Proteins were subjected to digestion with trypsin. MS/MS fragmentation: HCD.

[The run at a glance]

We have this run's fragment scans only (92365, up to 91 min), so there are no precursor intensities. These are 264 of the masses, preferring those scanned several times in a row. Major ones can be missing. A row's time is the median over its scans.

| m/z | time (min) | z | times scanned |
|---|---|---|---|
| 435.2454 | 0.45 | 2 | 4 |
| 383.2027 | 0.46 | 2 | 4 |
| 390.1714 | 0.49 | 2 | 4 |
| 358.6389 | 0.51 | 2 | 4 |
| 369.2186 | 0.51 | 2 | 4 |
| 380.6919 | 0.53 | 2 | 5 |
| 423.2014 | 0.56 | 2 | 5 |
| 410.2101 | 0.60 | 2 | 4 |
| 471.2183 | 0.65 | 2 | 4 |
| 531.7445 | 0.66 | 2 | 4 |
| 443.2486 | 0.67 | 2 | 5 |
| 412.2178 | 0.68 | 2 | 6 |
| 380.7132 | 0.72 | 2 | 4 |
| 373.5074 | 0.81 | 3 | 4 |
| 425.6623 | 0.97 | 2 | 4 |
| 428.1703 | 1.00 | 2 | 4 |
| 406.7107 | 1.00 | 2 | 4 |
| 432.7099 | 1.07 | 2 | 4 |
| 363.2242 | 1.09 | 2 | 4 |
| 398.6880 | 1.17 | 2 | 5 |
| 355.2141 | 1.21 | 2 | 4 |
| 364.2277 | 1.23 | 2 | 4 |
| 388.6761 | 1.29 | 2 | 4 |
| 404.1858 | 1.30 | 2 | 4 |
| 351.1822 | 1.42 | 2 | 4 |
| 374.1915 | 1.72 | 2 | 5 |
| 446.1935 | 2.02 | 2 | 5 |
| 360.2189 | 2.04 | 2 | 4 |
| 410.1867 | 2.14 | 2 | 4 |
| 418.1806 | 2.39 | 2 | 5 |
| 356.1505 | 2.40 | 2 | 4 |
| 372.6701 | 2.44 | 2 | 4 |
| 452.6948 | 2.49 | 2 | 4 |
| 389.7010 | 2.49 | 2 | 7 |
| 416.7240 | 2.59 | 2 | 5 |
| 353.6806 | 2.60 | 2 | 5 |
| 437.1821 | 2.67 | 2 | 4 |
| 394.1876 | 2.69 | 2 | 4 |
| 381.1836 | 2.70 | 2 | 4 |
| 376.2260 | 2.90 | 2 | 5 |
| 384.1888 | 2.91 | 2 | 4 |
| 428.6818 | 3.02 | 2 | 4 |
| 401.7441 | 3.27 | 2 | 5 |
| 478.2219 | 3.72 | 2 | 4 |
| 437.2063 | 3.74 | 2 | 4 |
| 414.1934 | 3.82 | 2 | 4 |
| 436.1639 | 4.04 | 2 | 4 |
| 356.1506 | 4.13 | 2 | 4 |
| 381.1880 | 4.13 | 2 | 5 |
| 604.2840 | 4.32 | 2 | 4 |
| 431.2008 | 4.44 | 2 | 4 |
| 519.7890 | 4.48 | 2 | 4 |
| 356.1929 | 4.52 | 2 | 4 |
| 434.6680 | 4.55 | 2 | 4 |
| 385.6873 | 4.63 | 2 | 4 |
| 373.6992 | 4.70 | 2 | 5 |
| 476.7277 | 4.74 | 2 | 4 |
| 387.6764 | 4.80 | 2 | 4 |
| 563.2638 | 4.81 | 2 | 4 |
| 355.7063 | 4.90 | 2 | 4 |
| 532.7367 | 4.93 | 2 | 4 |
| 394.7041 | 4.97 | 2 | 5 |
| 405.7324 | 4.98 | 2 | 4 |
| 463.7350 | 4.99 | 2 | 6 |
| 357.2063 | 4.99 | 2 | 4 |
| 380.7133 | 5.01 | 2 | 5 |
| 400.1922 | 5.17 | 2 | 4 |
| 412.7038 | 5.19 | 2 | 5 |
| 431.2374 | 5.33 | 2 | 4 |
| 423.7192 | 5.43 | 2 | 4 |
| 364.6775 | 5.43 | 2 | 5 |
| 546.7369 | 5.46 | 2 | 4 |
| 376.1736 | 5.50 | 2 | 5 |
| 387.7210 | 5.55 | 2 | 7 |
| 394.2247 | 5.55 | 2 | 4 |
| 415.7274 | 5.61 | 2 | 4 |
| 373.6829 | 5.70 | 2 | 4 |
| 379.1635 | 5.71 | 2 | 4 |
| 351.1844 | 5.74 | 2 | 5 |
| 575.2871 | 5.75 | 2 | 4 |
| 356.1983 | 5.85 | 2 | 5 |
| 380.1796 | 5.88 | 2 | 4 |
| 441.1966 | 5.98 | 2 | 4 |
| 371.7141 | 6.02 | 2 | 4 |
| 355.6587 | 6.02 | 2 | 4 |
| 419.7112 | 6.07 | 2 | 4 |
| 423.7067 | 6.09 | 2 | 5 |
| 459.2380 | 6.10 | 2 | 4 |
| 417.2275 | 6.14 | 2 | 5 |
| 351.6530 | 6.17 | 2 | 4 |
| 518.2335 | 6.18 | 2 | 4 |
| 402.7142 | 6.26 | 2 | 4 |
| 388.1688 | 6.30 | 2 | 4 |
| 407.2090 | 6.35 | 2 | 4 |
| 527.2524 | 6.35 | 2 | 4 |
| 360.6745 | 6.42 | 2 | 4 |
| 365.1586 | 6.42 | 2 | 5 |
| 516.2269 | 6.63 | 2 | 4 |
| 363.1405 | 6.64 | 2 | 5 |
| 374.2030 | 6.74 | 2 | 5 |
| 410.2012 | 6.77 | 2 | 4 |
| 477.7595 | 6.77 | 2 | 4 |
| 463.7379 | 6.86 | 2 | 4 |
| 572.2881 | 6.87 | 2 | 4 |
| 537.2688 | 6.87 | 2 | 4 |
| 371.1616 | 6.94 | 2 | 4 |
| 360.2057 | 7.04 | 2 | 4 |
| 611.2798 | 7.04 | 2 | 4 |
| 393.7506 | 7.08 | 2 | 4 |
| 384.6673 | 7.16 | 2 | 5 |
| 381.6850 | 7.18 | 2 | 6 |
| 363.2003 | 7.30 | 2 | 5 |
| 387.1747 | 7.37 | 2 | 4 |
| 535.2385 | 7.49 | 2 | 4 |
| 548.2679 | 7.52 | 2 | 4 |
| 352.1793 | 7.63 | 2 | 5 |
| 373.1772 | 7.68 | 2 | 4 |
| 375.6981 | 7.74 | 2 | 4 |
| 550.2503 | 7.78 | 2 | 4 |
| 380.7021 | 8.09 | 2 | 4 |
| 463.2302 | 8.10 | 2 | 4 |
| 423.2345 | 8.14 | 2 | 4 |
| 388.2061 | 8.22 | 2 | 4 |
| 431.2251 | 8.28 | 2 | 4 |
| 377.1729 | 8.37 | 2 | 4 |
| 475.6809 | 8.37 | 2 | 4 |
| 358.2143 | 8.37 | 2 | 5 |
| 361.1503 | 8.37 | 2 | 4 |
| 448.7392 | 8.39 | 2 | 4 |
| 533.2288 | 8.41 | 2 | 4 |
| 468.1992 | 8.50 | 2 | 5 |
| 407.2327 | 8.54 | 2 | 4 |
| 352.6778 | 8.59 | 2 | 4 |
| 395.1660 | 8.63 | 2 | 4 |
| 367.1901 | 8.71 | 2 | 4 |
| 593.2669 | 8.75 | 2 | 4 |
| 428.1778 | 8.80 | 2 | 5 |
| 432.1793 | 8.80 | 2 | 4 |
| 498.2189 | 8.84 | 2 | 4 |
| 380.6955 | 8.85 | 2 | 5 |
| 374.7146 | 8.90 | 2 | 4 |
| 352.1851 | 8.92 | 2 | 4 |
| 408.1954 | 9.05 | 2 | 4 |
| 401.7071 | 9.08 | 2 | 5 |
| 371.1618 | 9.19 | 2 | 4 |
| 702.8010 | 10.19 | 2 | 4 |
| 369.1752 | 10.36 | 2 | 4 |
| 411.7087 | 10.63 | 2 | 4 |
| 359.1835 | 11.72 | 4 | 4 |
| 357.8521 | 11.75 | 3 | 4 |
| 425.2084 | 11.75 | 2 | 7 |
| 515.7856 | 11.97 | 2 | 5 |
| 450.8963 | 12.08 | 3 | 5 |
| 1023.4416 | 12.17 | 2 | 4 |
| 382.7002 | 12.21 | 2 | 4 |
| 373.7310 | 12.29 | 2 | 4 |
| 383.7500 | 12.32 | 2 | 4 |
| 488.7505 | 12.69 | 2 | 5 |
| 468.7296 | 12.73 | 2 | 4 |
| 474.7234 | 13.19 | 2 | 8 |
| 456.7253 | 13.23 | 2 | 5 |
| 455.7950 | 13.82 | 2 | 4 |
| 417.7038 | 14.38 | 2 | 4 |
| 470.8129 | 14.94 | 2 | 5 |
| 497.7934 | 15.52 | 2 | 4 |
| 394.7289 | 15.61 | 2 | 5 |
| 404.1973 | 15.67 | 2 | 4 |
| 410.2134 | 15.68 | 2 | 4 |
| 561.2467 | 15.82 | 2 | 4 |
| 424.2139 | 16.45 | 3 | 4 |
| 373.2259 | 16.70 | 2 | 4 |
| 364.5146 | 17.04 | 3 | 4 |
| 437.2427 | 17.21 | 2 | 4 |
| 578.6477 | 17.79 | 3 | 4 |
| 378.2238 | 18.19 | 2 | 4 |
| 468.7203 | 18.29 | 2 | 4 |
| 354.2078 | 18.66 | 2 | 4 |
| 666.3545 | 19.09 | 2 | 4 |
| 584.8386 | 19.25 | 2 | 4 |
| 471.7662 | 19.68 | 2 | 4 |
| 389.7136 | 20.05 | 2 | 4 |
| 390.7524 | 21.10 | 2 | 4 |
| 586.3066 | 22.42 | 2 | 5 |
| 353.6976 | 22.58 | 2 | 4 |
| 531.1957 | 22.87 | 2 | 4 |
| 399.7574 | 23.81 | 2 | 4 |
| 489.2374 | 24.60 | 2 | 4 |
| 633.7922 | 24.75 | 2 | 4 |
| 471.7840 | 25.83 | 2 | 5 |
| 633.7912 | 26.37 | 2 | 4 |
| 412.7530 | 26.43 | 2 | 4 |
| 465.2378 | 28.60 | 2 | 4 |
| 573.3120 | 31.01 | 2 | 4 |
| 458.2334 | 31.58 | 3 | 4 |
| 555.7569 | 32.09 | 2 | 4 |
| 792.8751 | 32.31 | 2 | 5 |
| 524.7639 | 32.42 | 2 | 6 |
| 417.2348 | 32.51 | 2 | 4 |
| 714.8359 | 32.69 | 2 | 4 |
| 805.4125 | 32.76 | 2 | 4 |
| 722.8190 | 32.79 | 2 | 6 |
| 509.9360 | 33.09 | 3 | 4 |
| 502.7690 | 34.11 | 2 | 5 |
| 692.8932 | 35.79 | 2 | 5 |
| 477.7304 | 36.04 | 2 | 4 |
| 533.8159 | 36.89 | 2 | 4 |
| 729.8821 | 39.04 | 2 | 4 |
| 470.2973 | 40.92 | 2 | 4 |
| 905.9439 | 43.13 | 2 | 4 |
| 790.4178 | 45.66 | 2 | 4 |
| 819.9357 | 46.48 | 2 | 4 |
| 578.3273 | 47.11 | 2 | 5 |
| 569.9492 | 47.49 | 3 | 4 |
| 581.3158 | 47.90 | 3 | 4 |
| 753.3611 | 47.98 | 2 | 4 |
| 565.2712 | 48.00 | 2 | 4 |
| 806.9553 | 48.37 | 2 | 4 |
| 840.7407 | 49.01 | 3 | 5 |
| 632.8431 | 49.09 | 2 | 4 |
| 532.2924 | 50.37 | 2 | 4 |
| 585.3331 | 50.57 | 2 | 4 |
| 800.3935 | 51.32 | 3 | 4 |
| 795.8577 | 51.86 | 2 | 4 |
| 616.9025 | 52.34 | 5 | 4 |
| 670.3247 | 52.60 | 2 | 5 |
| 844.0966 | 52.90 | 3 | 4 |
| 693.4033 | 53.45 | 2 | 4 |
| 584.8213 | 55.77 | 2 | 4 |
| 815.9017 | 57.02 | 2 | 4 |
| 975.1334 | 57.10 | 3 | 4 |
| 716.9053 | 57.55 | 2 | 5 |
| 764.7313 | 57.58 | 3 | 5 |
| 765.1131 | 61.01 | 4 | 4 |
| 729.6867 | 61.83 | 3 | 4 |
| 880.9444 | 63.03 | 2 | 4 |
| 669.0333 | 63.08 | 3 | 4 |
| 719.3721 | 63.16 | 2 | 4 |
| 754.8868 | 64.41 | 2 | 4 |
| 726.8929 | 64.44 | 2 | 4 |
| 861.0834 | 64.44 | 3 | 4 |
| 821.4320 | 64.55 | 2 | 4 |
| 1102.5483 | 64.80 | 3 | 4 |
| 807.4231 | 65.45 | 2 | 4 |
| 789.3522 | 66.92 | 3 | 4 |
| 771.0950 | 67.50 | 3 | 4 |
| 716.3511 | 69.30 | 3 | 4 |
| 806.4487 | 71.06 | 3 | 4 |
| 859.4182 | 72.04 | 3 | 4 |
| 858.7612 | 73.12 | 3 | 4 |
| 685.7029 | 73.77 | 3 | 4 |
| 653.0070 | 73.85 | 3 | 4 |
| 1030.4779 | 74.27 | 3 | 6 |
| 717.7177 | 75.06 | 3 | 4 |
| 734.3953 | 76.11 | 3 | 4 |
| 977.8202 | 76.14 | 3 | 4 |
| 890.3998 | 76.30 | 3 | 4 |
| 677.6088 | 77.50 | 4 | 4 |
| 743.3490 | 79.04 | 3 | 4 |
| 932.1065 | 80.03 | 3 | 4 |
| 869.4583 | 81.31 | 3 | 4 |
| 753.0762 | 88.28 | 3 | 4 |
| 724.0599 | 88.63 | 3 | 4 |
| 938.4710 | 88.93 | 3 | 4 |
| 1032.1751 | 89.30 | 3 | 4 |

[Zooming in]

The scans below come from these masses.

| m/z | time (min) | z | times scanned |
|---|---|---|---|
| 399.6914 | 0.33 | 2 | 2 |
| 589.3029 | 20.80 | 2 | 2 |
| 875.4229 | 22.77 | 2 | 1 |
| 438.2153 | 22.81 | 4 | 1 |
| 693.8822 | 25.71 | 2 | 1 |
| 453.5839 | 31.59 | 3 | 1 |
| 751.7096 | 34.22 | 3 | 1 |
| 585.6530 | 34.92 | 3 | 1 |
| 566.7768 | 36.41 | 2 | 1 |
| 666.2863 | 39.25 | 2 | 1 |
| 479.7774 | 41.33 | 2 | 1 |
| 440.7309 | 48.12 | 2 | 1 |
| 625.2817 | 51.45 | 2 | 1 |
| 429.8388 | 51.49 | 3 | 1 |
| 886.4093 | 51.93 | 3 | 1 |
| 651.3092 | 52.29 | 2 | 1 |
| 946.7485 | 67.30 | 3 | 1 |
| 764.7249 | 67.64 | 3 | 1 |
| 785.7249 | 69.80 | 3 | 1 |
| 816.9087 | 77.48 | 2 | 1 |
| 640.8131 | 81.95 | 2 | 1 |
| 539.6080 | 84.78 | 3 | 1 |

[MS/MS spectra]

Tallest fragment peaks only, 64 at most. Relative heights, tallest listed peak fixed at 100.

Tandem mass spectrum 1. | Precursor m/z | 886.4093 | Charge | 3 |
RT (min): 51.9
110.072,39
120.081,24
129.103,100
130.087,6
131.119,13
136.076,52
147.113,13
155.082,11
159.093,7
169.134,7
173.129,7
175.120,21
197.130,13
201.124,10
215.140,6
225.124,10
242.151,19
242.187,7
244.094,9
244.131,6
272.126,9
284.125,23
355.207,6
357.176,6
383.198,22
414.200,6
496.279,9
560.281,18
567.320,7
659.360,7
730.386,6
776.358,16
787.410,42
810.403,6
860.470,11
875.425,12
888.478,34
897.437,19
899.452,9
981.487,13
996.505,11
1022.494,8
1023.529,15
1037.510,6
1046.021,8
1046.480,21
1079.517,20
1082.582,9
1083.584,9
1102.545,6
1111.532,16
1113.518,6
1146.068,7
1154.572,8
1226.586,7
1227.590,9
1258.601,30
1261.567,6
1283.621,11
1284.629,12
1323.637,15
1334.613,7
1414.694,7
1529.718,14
Fragment ions: 175.120 (y1+), 560.281 (y5+), 776.358 (y7+), 875.425 (y8+), 1022.494 (y9+), 1079.517 (y10+), 1226.586 (y11+), 1323.637 (y12+), 1113.518 (y20++), 414.200 (b4-H2O+), 120.081 (F immonium), 1227.590 (y11+ iso1)
Proposed peptide: SSEKDDDKPAFNPFGFVTDNPSSR
Conf.: probable, 90%

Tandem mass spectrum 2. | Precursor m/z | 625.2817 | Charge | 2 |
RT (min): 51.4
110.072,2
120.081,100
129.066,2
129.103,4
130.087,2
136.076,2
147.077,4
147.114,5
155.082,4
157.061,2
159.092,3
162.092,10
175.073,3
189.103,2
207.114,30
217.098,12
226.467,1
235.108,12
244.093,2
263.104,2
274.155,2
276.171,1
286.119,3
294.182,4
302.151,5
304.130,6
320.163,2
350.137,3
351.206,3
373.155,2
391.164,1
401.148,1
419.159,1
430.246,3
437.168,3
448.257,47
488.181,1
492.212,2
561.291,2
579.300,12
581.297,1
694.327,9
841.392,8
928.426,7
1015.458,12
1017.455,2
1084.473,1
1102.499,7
Fragment ions: 147.114 (y1+), 294.182 (y2+), 351.206 (y3+), 448.257 (y4+), 579.300 (y5+), 694.327 (y6+), 841.392 (y7+), 928.426 (y8+), 1015.458 (y9+), 1102.499 (y10+), 235.108 (b2+), 129.103 (y1-H2O+), 130.087 (y1-NH3+), 276.171 (y2-H2O+), 430.246 (y4-H2O+), 1084.473 (y10-H2O+), 217.098 (b2-H2O+), 304.130 (b3-H2O+), 391.164 (b4-H2O+), 207.114 (a2+), 147.077 (SS-CO internal), 155.082 (PG internal), 157.061 (SS-H2O internal), 175.073 (SS internal), 263.104 (FD internal), 302.151 (PGF internal), 350.137 (SFD internal), 401.148 (DMPG internal), 437.168 (SSFD internal), 120.081 (F immonium)
Proposed peptide: FSSSFDMPGFK
Conf.: confident, 99%

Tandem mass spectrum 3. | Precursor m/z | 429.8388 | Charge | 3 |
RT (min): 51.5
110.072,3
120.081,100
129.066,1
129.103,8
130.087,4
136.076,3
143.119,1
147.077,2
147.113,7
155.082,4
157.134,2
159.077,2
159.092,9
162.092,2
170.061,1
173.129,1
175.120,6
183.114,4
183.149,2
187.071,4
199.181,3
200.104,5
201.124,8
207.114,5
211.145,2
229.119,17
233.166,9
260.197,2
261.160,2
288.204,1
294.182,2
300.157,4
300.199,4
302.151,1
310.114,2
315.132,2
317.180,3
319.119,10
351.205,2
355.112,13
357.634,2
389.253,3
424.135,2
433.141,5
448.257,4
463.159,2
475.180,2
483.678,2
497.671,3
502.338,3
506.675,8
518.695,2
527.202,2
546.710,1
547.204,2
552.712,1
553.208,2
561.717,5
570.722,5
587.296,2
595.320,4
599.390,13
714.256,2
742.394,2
Relative to scan 2, this peptide measures about 37.95 Da heavier. Shared peaks include that scan's y1+, y2+, y3+ and y4+.
Fragment ions: 147.113 (y1+), 294.182 (y2+), 351.205 (y3+), 448.257 (y4+), 527.202 (y9++), 570.722 (y10++), 129.103 (y1-H2O+), 130.087 (y1-NH3+), 714.256 (y6-H2O+), 357.634 (y6-H2O++), 475.180 (y8-NH3++), 518.695 (y9-NH3++), 561.717 (y10-H2O++), 207.114 (a2+), 155.082 (PG internal), 302.151 (PGF internal), 120.081 (F immonium)
Proposed peptide: FSSSFDMPGFK + a calcium ion in place of two protons (+37.947 Da) (site open)
Conf.: likely, 75%
Also possible: other - unlikely, 25%

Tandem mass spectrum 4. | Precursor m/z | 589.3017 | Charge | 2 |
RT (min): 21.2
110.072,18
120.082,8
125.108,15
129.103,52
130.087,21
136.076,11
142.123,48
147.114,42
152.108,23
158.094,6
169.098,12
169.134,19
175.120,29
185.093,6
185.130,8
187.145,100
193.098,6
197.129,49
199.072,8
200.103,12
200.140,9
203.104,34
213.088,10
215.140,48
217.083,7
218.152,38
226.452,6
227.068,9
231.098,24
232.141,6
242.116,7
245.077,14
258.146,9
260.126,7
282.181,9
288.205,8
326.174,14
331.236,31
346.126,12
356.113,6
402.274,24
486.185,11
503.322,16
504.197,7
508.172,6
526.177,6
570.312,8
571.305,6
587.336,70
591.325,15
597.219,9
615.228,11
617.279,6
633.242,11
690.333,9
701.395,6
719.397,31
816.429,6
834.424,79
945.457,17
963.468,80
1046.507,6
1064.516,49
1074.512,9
Fragment ions: 147.114 (y1+), 218.152 (y2+), 331.236 (y3+), 402.274 (y4+), 503.322 (y5+), 719.397 (y7+), 834.424 (y8+), 963.468 (y9+), 1064.516 (y10+), 215.140 (b2+), 129.103 (y1-H2O+), 130.087 (y1-NH3+), 200.140 (y2-H2O+), 945.457 (y9-H2O+), 1046.507 (y10-H2O+), 197.129 (b2-H2O+), 326.174 (b3-H2O+), 187.145 (a2+), 185.130 (AL internal), 199.072 (ES-H2O internal), 203.104 (TE-CO internal), 213.088 (TE-H2O internal), 217.083 (ES internal), 227.068 (ED-H2O internal), 231.098 (TE internal), 242.116 (STA-H2O internal), 245.077 (ED internal), 260.126 (STA internal), 346.126 (TED internal)
Proposed peptide: LTEDESTALAK
Conf.: confident, 99%

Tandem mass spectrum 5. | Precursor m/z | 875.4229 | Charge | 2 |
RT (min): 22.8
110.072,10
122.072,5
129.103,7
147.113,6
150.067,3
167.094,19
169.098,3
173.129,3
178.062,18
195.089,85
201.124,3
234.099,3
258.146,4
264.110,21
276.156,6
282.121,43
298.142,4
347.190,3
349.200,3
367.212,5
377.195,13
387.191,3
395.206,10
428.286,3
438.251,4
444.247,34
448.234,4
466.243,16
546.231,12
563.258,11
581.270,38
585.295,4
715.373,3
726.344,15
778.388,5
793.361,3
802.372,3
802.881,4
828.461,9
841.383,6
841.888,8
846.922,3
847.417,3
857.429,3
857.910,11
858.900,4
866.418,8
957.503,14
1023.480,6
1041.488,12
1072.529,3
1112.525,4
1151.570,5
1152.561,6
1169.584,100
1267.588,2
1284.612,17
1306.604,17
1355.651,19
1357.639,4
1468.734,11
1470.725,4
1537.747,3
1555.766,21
Fragment ions: 147.113 (y1+), 276.156 (y2+), 347.190 (y3+), 444.247 (y4+), 715.373 (y6+), 828.461 (y7+), 957.503 (y8+), 1072.529 (y9+), 1169.584 (y10+), 585.295 (y10++), 1284.612 (y11+), 1355.651 (y12+), 1468.734 (y13+), 1555.766 (y14+), 778.388 (y14++), 846.922 (y15++), 195.089 (b2+), 282.121 (b3+), 395.206 (b4+), 466.243 (b5+), 581.270 (b6+), 1306.604 (b12+), 802.372 (b15++), 129.103 (y1-H2O+), 258.146 (y2-H2O+), 1151.570 (y10-H2O+), 1152.561 (y10-NH3+), 1267.588 (y11-NH3+), 1537.747 (y14-H2O+), 264.110 (b3-H2O+), 377.195 (b4-H2O+), 448.234 (b5-H2O+), 563.258 (b6-H2O+), 167.094 (a2+), 367.212 (a4+), 438.251 (a5+), 866.418 (precursor-H2O++), 169.098 (PA internal), 173.129 (SL-CO internal), 201.124 (SL internal), 298.142 (PAE internal), 387.191 (SLAD internal), 726.344 (PDELRD internal), 110.072 (H immonium), 802.881 (b15++ iso1), 847.417 (y15++ iso1)
Proposed peptide: GHSLADPDELRDPAEK
Conf.: confident, 99%

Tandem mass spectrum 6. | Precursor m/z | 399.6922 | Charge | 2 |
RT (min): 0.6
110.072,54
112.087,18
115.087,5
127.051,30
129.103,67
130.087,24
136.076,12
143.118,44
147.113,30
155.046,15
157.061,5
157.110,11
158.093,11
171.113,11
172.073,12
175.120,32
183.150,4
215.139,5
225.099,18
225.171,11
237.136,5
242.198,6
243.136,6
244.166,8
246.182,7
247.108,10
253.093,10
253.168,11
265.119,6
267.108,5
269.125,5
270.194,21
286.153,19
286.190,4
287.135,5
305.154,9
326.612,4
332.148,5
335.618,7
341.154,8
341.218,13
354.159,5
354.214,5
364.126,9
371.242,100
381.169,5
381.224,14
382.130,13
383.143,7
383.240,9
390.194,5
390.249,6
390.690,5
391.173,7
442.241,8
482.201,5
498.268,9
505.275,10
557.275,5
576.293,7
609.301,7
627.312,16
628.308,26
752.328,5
Fragment ions: 147.113 (y1+), 246.182 (y2+), 383.240 (y3+), 498.268 (y4+), 627.312 (y5+), 172.073 (b2+), 129.103 (y1-H2O+), 130.087 (y1-NH3+), 609.301 (y5-H2O+), 305.154 (y5-H2O++), 155.046 (b2-NH3+), 390.690 (precursor-H2O++), 110.072 (H immonium)
Proposed peptide: GNEDHVK
Conf.: probable, 90%

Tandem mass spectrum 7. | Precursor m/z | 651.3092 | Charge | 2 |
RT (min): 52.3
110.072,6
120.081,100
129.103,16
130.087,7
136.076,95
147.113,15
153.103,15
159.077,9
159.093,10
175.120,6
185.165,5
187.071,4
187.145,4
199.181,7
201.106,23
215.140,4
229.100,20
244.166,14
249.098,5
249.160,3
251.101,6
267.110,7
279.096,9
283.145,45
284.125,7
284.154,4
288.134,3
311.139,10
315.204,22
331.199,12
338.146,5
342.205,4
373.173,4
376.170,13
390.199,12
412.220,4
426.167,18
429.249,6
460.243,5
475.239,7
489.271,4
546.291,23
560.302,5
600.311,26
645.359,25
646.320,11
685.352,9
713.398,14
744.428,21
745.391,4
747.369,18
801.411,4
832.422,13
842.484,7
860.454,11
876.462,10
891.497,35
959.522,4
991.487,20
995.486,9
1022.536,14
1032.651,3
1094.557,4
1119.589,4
Fragment ions: 147.113 (y1+), 315.204 (y3+), 429.249 (y4+), 600.311 (y6+), 713.398 (y7+), 876.462 (y8+), 991.487 (y9+), 311.139 (b2+), 426.167 (b3+), 129.103 (y1-H2O+), 130.087 (y1-NH3+), 412.220 (y4-NH3+), 283.145 (a2+), 251.101 (YD-CO internal), 279.096 (YD internal), 120.081 (F immonium), 136.076 (Y immonium)
Proposed peptide: FYDYIGNNPAK
Conf.: confident, 99%

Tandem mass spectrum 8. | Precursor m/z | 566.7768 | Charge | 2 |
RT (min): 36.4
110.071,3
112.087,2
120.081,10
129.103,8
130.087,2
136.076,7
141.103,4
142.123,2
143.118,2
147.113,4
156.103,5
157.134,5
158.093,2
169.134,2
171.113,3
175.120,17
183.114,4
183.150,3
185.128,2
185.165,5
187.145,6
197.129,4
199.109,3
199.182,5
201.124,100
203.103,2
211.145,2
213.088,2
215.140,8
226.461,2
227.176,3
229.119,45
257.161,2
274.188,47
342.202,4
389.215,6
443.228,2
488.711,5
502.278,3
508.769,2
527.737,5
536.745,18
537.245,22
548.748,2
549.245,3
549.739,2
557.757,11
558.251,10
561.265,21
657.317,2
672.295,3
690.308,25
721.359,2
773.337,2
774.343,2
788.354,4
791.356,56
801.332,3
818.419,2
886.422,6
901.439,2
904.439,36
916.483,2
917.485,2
Fragment ions: 175.120 (y1+), 274.188 (y2+), 389.215 (y3+), 561.265 (y5+), 690.308 (y6+), 791.356 (y7+), 904.439 (y8+), 229.119 (b2+), 342.202 (b3+), 158.093 (y1-NH3+), 257.161 (y2-NH3+), 672.295 (y6-H2O+), 773.337 (y7-H2O+), 886.422 (y8-H2O+), 201.124 (a2+), 187.145 (LT-CO internal), 197.129 (LT-H2O internal), 199.182 (IL-CO internal), 215.140 (LT internal), 227.176 (IL internal), 112.087 (R-NH3 immonium)
Proposed peptide: DILTEGDDVR
Conf.: confident, 99%

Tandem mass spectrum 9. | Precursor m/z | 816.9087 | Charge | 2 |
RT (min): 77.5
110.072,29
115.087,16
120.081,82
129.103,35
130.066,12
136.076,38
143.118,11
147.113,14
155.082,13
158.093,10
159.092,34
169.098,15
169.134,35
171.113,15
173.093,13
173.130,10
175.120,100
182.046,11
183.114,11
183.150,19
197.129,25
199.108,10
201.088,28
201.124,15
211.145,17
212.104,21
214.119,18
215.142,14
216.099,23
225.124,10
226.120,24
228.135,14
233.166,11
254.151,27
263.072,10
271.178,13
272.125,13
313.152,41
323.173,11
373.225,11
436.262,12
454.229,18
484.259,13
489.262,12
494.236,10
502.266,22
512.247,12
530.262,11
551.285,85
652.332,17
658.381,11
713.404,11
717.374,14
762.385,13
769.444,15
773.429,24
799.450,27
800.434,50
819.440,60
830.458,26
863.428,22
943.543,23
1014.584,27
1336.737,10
Fragment ions: 175.120 (y1+), 489.262 (y3+), 717.374 (y5+), 830.458 (y6+), 943.543 (y7+), 1014.584 (y8+), 263.072 (b2+), 158.093 (y1-NH3+), 159.092 (W immonium)
Proposed peptide: DM[Oxidation]ENLAILLDQWR
Conf.: confident, 99%

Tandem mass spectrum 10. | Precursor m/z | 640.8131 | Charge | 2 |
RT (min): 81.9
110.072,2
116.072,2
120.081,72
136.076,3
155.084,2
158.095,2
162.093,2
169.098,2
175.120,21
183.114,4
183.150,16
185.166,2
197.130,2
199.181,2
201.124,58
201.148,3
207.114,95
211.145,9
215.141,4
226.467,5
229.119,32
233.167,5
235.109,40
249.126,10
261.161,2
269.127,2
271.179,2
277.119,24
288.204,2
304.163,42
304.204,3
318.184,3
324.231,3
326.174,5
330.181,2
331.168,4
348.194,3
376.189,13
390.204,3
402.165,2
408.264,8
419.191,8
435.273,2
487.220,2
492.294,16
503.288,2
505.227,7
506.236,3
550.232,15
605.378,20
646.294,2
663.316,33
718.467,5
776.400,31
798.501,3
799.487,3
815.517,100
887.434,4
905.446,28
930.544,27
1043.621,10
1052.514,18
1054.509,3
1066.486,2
Fragment ions: 175.120 (y1+), 304.163 (y2+), 419.191 (y3+), 550.232 (y4+), 663.316 (y5+), 776.400 (y6+), 905.446 (y7+), 1052.514 (y8+), 229.119 (b2+), 376.189 (b3+), 505.227 (b4+), 158.095 (y1-NH3+), 402.165 (y3-NH3+), 646.294 (y5-NH3+), 887.434 (y7-H2O+), 487.220 (b4-H2O+), 201.124 (a2+), 348.194 (a3+), 233.167 (LF-CO internal), 249.126 (FE-CO internal), 261.161 (LF internal), 277.119 (FE internal), 390.204 (LFE internal), 503.288 (LFEI internal), 120.081 (F immonium)
Proposed peptide: DLFEILMDER
Conf.: confident, 99%
Likely also present: SFIDPIIGFLR (2+), giving 235.109 (b2+), 288.204 (y2+), 435.273 (y3+), 492.294 (y4+), 605.378 (y5+), 718.467 (y6+), 815.517 (y7+), 930.544 (y8+)

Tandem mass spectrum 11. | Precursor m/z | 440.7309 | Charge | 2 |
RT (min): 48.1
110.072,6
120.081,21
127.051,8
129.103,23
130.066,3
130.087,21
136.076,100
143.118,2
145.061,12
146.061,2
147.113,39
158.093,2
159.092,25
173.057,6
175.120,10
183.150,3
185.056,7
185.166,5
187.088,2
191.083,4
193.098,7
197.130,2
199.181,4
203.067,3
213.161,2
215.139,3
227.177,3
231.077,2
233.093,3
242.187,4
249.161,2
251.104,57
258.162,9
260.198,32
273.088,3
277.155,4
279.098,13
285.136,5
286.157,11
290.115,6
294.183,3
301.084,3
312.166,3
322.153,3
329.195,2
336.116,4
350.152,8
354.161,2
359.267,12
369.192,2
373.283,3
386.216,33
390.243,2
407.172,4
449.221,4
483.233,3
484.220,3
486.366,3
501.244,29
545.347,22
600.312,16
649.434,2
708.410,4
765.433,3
Fragment ions: 147.113 (y1+), 260.198 (y2+), 359.267 (y3+), 545.347 (y4+), 708.410 (y5+), 765.433 (y6+), 173.057 (b2+), 129.103 (y1-H2O+), 130.087 (y1-NH3+), 242.187 (y2-H2O+), 145.061 (a2+), 185.166 (VL-CO internal), 213.161 (VL internal), 258.162 (WV-CO internal), 286.157 (WV internal), 350.152 (YW internal), 407.172 (GYW internal), 449.221 (YWV internal), 136.076 (Y immonium), 159.092 (W immonium)
Proposed peptide: DGYWVLK
Conf.: confident, 99%

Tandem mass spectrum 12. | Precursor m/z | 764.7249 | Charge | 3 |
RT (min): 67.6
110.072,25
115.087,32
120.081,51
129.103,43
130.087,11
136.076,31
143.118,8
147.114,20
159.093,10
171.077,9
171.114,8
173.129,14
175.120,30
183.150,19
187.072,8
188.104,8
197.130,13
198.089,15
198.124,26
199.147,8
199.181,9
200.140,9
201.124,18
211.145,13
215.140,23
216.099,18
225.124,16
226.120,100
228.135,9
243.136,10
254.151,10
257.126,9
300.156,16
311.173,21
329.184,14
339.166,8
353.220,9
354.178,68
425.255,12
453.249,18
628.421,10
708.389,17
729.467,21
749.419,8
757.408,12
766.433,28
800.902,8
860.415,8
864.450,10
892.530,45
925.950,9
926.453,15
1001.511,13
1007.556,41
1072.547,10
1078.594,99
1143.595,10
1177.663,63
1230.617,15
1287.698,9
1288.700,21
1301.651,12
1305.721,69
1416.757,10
Fragment ions: 147.114 (y1+), 749.419 (y6+), 864.450 (y7+), 1001.511 (y8+), 1072.547 (y9+), 1143.595 (y10+), 1230.617 (y11+), 1301.651 (y12+), 800.902 (y15++), 925.950 (y17++), 216.099 (b2+), 329.184 (b3+), 129.103 (y1-H2O+), 130.087 (y1-NH3+), 198.089 (b2-H2O+), 311.173 (b3-H2O+), 860.415 (b8-H2O+), 188.104 (a2+), 300.156 (GEL internal), 110.072 (H immonium), 120.081 (F immonium), 136.076 (Y immonium), 926.453 (y17++ iso1)
Proposed peptide: QSIISYGELASAAHDVFNLEK
Conf.: confident, 99%

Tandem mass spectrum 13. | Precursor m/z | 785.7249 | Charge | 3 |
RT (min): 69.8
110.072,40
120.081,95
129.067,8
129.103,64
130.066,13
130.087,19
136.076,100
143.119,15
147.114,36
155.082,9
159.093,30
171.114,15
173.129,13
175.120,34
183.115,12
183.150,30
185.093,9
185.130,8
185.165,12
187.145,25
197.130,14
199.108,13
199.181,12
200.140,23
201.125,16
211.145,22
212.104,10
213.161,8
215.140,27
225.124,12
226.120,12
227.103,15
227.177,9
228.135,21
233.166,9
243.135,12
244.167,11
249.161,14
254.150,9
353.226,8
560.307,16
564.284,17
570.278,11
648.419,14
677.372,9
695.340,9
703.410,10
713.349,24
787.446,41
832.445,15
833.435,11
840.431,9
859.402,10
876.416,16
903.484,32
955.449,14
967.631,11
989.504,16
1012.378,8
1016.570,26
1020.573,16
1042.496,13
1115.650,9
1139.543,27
Fragment ions: 147.114 (y1+), 564.284 (y5+), 677.372 (y6+), 840.431 (y7+), 955.449 (y8+), 1042.496 (y9+), 1139.543 (y10+), 570.278 (y10++), 199.108 (b2+), 713.349 (b7+), 876.416 (b8+), 989.504 (b9+), 129.103 (y1-H2O+), 130.087 (y1-NH3+), 695.340 (b7-H2O+), 859.402 (b8-NH3+), 171.114 (a2+), 136.076 (Y immonium)
Proposed peptide: TPTEVNAYLINPSDYISAMQK
Conf.: confident, 99%

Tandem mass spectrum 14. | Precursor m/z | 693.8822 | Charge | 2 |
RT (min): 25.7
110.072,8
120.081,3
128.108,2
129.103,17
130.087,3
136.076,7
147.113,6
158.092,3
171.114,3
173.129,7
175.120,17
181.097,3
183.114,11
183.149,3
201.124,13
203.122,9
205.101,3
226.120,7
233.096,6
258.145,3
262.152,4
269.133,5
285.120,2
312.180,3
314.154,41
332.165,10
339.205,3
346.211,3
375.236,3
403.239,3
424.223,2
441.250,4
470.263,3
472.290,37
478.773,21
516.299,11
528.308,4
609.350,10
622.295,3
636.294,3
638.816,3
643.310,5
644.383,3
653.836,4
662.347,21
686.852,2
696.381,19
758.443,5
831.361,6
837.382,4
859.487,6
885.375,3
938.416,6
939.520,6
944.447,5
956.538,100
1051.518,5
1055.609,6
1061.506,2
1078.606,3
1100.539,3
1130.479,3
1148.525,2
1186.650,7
Fragment ions: 175.120 (y1+), 516.299 (y4+), 758.443 (y6+), 859.487 (y7+), 956.538 (y8+), 478.773 (y8++), 1055.609 (y9+), 528.308 (y9++), 1186.650 (y10+), 201.124 (b2+), 332.165 (b3+), 158.092 (y1-NH3+), 939.520 (y8-NH3+), 470.263 (y8-NH3++), 183.114 (b2-H2O+), 314.154 (b3-H2O+), 173.129 (a2+), 205.101 (TM-CO internal), 233.096 (TM internal), 441.250 (PTNK internal)
Proposed peptide: VTMVPTNKPMIR
Conf.: confident, 99%

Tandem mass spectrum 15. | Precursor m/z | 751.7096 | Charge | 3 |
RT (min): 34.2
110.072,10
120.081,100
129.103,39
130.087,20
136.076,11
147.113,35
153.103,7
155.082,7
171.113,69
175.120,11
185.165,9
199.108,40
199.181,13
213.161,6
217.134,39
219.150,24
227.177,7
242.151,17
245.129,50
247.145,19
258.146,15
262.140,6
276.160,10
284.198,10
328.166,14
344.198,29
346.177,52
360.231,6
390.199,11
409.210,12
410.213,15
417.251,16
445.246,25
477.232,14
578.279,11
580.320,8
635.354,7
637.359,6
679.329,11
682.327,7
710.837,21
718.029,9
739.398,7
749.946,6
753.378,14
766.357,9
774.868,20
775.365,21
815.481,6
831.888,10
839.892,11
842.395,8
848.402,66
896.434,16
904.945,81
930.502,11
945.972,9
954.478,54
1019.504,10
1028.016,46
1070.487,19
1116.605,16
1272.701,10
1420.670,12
Fragment ions: 147.113 (y1+), 276.160 (y2+), 390.199 (y3+), 477.232 (y4+), 578.279 (y5+), 679.329 (y6+), 842.395 (y7+), 1070.487 (y9+), 682.327 (y11++), 1420.670 (y12+), 710.837 (y12++), 774.868 (y13++), 848.402 (y14++), 904.945 (y15++), 954.478 (y16++), 1028.016 (y17++), 718.029 (y18+++), 199.108 (b2+), 346.177 (b3+), 445.246 (b4+), 129.103 (y1-H2O+), 130.087 (y1-NH3+), 258.146 (y2-H2O+), 766.357 (y13-NH3++), 839.892 (y14-NH3++), 896.434 (y15-NH3++), 945.972 (y16-NH3++), 1019.504 (y17-NH3++), 328.166 (b3-H2O+), 171.113 (a2+), 417.251 (a4+), 185.165 (VI-CO internal), 213.161 (VI internal), 217.134 (PF-CO internal), 219.150 (FV-CO internal), 245.129 (PF internal), 247.145 (FV internal), 344.198 (PFV internal), 360.231 (FVI internal), 110.072 (H immonium), 120.081 (F immonium), 136.076 (Y immonium), 775.365 (y13++ iso1)
Proposed peptide: TPFVIFQGHRPMYTTSNEK
Conf.: confident, 99%

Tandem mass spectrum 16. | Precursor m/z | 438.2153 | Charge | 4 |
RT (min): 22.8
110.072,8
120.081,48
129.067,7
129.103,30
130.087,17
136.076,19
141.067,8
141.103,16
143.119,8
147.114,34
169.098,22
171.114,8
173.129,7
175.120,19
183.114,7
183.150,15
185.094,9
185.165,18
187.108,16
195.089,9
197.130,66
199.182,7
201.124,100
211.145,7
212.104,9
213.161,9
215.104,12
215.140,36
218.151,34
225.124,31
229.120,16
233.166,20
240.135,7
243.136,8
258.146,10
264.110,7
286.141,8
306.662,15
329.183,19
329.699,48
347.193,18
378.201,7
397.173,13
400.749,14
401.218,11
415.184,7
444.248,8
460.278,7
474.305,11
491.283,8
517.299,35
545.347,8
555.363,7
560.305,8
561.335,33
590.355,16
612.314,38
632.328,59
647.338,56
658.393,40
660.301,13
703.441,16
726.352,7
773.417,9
Same neutral mass as scan 5, in a different charge state and at about the same time. Shared peaks include scan 5's b2+, y1+, y3+ and y4+.
Fragment ions: 147.114 (y1+), 347.193 (y3+), 444.248 (y4+), 195.089 (b2+), 129.103 (y1-H2O+), 130.087 (y1-NH3+), 258.146 (y2-H2O+), 329.183 (y3-H2O+), 726.352 (y13-NH3++), 264.110 (b3-H2O+), 110.072 (H immonium)
Proposed peptide: GHSLADPDELRDPAEK
Conf.: probable, 90%

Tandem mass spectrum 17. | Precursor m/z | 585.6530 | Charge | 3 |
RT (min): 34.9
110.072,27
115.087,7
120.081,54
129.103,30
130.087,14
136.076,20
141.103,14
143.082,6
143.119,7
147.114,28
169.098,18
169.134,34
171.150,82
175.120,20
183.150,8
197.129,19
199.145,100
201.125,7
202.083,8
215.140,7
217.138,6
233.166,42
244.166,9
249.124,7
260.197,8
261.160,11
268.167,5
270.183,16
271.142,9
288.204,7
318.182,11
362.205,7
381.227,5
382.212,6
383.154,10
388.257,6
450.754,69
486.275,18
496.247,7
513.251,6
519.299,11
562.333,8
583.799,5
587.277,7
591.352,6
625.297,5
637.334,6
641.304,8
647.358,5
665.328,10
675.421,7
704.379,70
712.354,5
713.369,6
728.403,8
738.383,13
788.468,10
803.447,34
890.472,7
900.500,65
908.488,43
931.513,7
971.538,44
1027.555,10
Fragment ions: 147.114 (y1+), 591.352 (y5+), 728.403 (b6+), 1027.555 (b9+), 129.103 (y1-H2O+), 130.087 (y1-NH3+), 201.125 (y2-NH3+), 110.072 (H immonium), 136.076 (Y immonium)
Proposed peptide: RITVEEALDHPYLAK
Conf.: possible, 40%
Also possible: other - possible, 60%
Likely also present: VVAPVGQMQLK (2+), giving 199.145 (b2+), 260.197 (y2+), 270.183 (b3+), 388.257 (y3+), 519.299 (y4+), 647.358 (y5+), 704.379 (y6+), 803.447 (y7+), 900.500 (y8+), 971.538 (y9+)

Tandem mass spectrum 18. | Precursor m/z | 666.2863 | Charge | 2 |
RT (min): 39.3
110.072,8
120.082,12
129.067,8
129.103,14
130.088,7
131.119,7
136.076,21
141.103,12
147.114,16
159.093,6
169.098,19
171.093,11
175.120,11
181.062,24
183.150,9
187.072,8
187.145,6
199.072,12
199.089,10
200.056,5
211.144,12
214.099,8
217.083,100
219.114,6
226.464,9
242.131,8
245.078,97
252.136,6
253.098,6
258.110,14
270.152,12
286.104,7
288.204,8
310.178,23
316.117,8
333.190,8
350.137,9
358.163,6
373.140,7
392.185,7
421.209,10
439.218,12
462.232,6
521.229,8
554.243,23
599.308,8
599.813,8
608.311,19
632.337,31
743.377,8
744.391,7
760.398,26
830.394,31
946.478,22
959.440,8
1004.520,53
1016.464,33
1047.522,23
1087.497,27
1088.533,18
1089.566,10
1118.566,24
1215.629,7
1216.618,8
Fragment ions: 147.114 (y1+), 310.178 (y2+), 439.218 (y3+), 554.243 (y4+), 830.394 (y6+), 959.440 (y7+), 1016.464 (y8+), 1087.497 (y9+), 245.078 (b2+), 316.117 (b3+), 373.140 (b4+), 129.103 (y1-H2O+), 130.088 (y1-NH3+), 421.209 (y3-H2O+), 217.083 (a2+), 129.067 (AG internal), 187.072 (GE internal), 258.110 (EAG internal), 350.137 (GEY internal), 358.163 (LDE internal), 392.185 (YLD internal), 521.229 (EYLD internal), 136.076 (Y immonium)
Proposed peptide: DEAGEYLDEYK
Conf.: confident, 99%
Likely also present: IPATWQGIEASR (2+), giving 175.120 (y1+), 211.144 (b2+), 333.190 (y3+), 462.232 (y4+), 632.337 (y6+), 760.398 (y7+), 946.478 (y8+), 1047.522 (y9+), 1118.566 (y10+)

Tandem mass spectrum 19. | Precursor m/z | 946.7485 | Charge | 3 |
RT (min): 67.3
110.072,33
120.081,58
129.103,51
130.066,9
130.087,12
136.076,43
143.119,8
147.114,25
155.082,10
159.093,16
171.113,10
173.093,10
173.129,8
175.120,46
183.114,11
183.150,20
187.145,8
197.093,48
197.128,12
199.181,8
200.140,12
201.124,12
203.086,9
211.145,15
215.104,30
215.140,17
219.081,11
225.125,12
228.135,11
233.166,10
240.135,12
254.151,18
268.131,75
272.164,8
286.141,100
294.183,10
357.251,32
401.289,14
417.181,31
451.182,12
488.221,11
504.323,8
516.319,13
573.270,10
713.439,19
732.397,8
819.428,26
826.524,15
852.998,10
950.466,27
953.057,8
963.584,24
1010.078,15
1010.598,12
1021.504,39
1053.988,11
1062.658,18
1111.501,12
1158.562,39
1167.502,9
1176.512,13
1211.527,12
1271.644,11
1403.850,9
Fragment ions: 175.120 (y1+), 401.289 (y3+), 516.319 (y4+), 732.397 (y6+), 819.428 (y7+), 950.466 (y8+), 1021.504 (y9+), 1158.562 (y10+), 1271.644 (y11+), 1053.988 (y18++), 1111.501 (y19++), 1211.527 (y21++), 215.104 (b2+), 286.141 (b3+), 417.181 (b4+), 488.221 (b5+), 1167.502 (y20-NH3++), 197.093 (b2-H2O+), 268.131 (b3-H2O+), 155.082 (TA-H2O internal), 173.093 (TA internal), 203.086 (AM internal), 219.081 (MS internal), 110.072 (H immonium), 120.081 (F immonium)
Proposed peptide: [Acetyl]-ATAMAEDSNFEDDQLHAMSTDDIIR
Conf.: confident, 99%

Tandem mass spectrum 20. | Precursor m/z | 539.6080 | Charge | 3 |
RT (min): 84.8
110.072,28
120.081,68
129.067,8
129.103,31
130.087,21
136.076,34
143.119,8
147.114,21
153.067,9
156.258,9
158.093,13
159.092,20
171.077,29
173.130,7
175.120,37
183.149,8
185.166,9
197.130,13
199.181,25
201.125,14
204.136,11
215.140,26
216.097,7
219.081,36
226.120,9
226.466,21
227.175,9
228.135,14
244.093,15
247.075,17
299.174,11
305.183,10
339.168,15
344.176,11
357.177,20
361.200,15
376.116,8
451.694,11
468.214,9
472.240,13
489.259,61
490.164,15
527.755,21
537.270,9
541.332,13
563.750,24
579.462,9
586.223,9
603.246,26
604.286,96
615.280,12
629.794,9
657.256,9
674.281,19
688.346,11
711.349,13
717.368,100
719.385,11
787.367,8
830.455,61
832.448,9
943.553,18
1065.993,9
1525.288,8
Compared with scan 9, the neutral mass is about 16.00 Da lighter. The peaks in common include that scan's y1+, y3+, y5+ and y6+. Shifted by that mass: that scan's b2+ to 247.075.
Fragment ions: 175.120 (y1+), 361.200 (y2+), 489.259 (y3+), 604.286 (y4+), 717.368 (y5+), 830.455 (y6+), 247.075 (b2+), 376.116 (b3+), 490.164 (b4+), 603.246 (b5+), 674.281 (b6+), 787.367 (b7+), 158.093 (y1-NH3+), 344.176 (y2-NH3+), 586.223 (b5-NH3+), 657.256 (b6-NH3+), 219.081 (a2+), 199.181 (IL-CO internal), 216.097 (EN-CO internal), 227.175 (IL internal), 228.135 (NL internal), 244.093 (EN internal), 299.174 (NLA internal), 339.168 (ENL-H2O internal), 357.177 (ENL internal), 159.092 (W immonium)
Proposed peptide: DMENLAILLDQWR
Conf.: confident, 99%

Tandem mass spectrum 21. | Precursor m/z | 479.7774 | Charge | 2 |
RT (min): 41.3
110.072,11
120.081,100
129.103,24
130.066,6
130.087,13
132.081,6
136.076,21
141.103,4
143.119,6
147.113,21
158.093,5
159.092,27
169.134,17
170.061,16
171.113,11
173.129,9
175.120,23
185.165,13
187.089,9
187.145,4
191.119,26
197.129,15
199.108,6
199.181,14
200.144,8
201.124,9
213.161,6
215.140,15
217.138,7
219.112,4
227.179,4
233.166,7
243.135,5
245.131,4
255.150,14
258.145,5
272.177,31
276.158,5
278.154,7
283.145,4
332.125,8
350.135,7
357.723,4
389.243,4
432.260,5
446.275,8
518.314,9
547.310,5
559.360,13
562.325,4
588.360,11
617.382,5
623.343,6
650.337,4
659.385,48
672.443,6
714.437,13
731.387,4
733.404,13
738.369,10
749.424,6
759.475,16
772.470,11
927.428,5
Fragment ions: 175.120 (y1+), 432.260 (y4+), 659.385 (y7+), 772.470 (y8+), 158.093 (y1-NH3+), 272.177 (a2+), 159.092 (W immonium)
Proposed peptide: WIAGVLSGR
Conf.: likely, 80%
Also possible: other - unlikely, 20%

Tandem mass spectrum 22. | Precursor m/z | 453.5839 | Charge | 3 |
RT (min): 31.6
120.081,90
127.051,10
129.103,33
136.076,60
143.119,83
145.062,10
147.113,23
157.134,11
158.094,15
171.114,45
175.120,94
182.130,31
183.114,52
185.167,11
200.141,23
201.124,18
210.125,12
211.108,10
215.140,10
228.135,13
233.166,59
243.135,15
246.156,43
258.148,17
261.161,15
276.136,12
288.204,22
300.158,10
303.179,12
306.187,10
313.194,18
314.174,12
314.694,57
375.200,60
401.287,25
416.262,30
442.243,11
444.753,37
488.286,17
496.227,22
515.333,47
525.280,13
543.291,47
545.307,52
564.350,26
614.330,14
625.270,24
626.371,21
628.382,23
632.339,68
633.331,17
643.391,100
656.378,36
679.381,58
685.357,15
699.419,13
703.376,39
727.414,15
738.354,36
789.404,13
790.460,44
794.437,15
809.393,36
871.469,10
Fragment ions: 175.120 (y1+), 246.156 (y2+), 375.200 (y3+), 488.286 (y4+), 545.307 (y5+), 632.339 (y6+), 703.376 (y7+), 171.114 (b2+), 442.243 (b4+), 543.291 (b5+), 656.378 (b6+), 727.414 (b7+), 871.469 (b9+), 158.094 (y1-NH3+), 614.330 (y6-H2O+), 525.280 (b5-H2O+), 143.119 (a2+), 628.382 (a6+), 699.419 (a7+), 258.148 (SGI internal), 300.158 (GIE internal), 314.174 (IEA internal)
Proposed peptide: GLRDTIASGIEAR
Conf.: confident, 99%

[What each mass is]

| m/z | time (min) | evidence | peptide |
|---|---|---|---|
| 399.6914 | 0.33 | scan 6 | GNEDHVK |
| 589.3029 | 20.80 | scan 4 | LTEDESTALAK |
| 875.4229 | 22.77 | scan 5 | GHSLADPDELRDPAEK |
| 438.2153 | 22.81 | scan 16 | GHSLADPDELRDPAEK |
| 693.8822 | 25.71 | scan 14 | VTMVPTNKPMIR |
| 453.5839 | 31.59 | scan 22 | GLRDTIASGIEAR |
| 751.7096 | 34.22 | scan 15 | TPFVIFQGHRPMYTTSNEK |
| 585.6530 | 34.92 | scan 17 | RITVEEALDHPYLAK (only a guess) |
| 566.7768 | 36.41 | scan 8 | DILTEGDDVR |
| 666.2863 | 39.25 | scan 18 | DEAGEYLDEYK |
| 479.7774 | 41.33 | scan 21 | WIAGVLSGR (uncertain) |
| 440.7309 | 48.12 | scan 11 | DGYWVLK |
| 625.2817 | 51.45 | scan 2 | FSSSFDMPGFK |
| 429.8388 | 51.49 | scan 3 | FSSSFDMPGFK plus a calcium ion in place of two protons (+37.947 Da), site not determined (uncertain) |
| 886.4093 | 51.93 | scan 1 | SSEKDDDKPAFNPFGFVTDNPSSR |
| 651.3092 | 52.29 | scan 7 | FYDYIGNNPAK |
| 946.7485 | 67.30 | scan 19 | [Acetyl]-ATAMAEDSNFEDDQLHAMSTDDIIR |
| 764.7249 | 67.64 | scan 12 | QSIISYGELASAAHDVFNLEK |
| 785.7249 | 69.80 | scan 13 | TPTEVNAYLINPSDYISAMQK |
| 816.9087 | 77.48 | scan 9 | DM[Oxidation]ENLAILLDQWR |
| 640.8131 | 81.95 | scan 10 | DLFEILMDER |
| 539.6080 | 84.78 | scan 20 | DMENLAILLDQWR |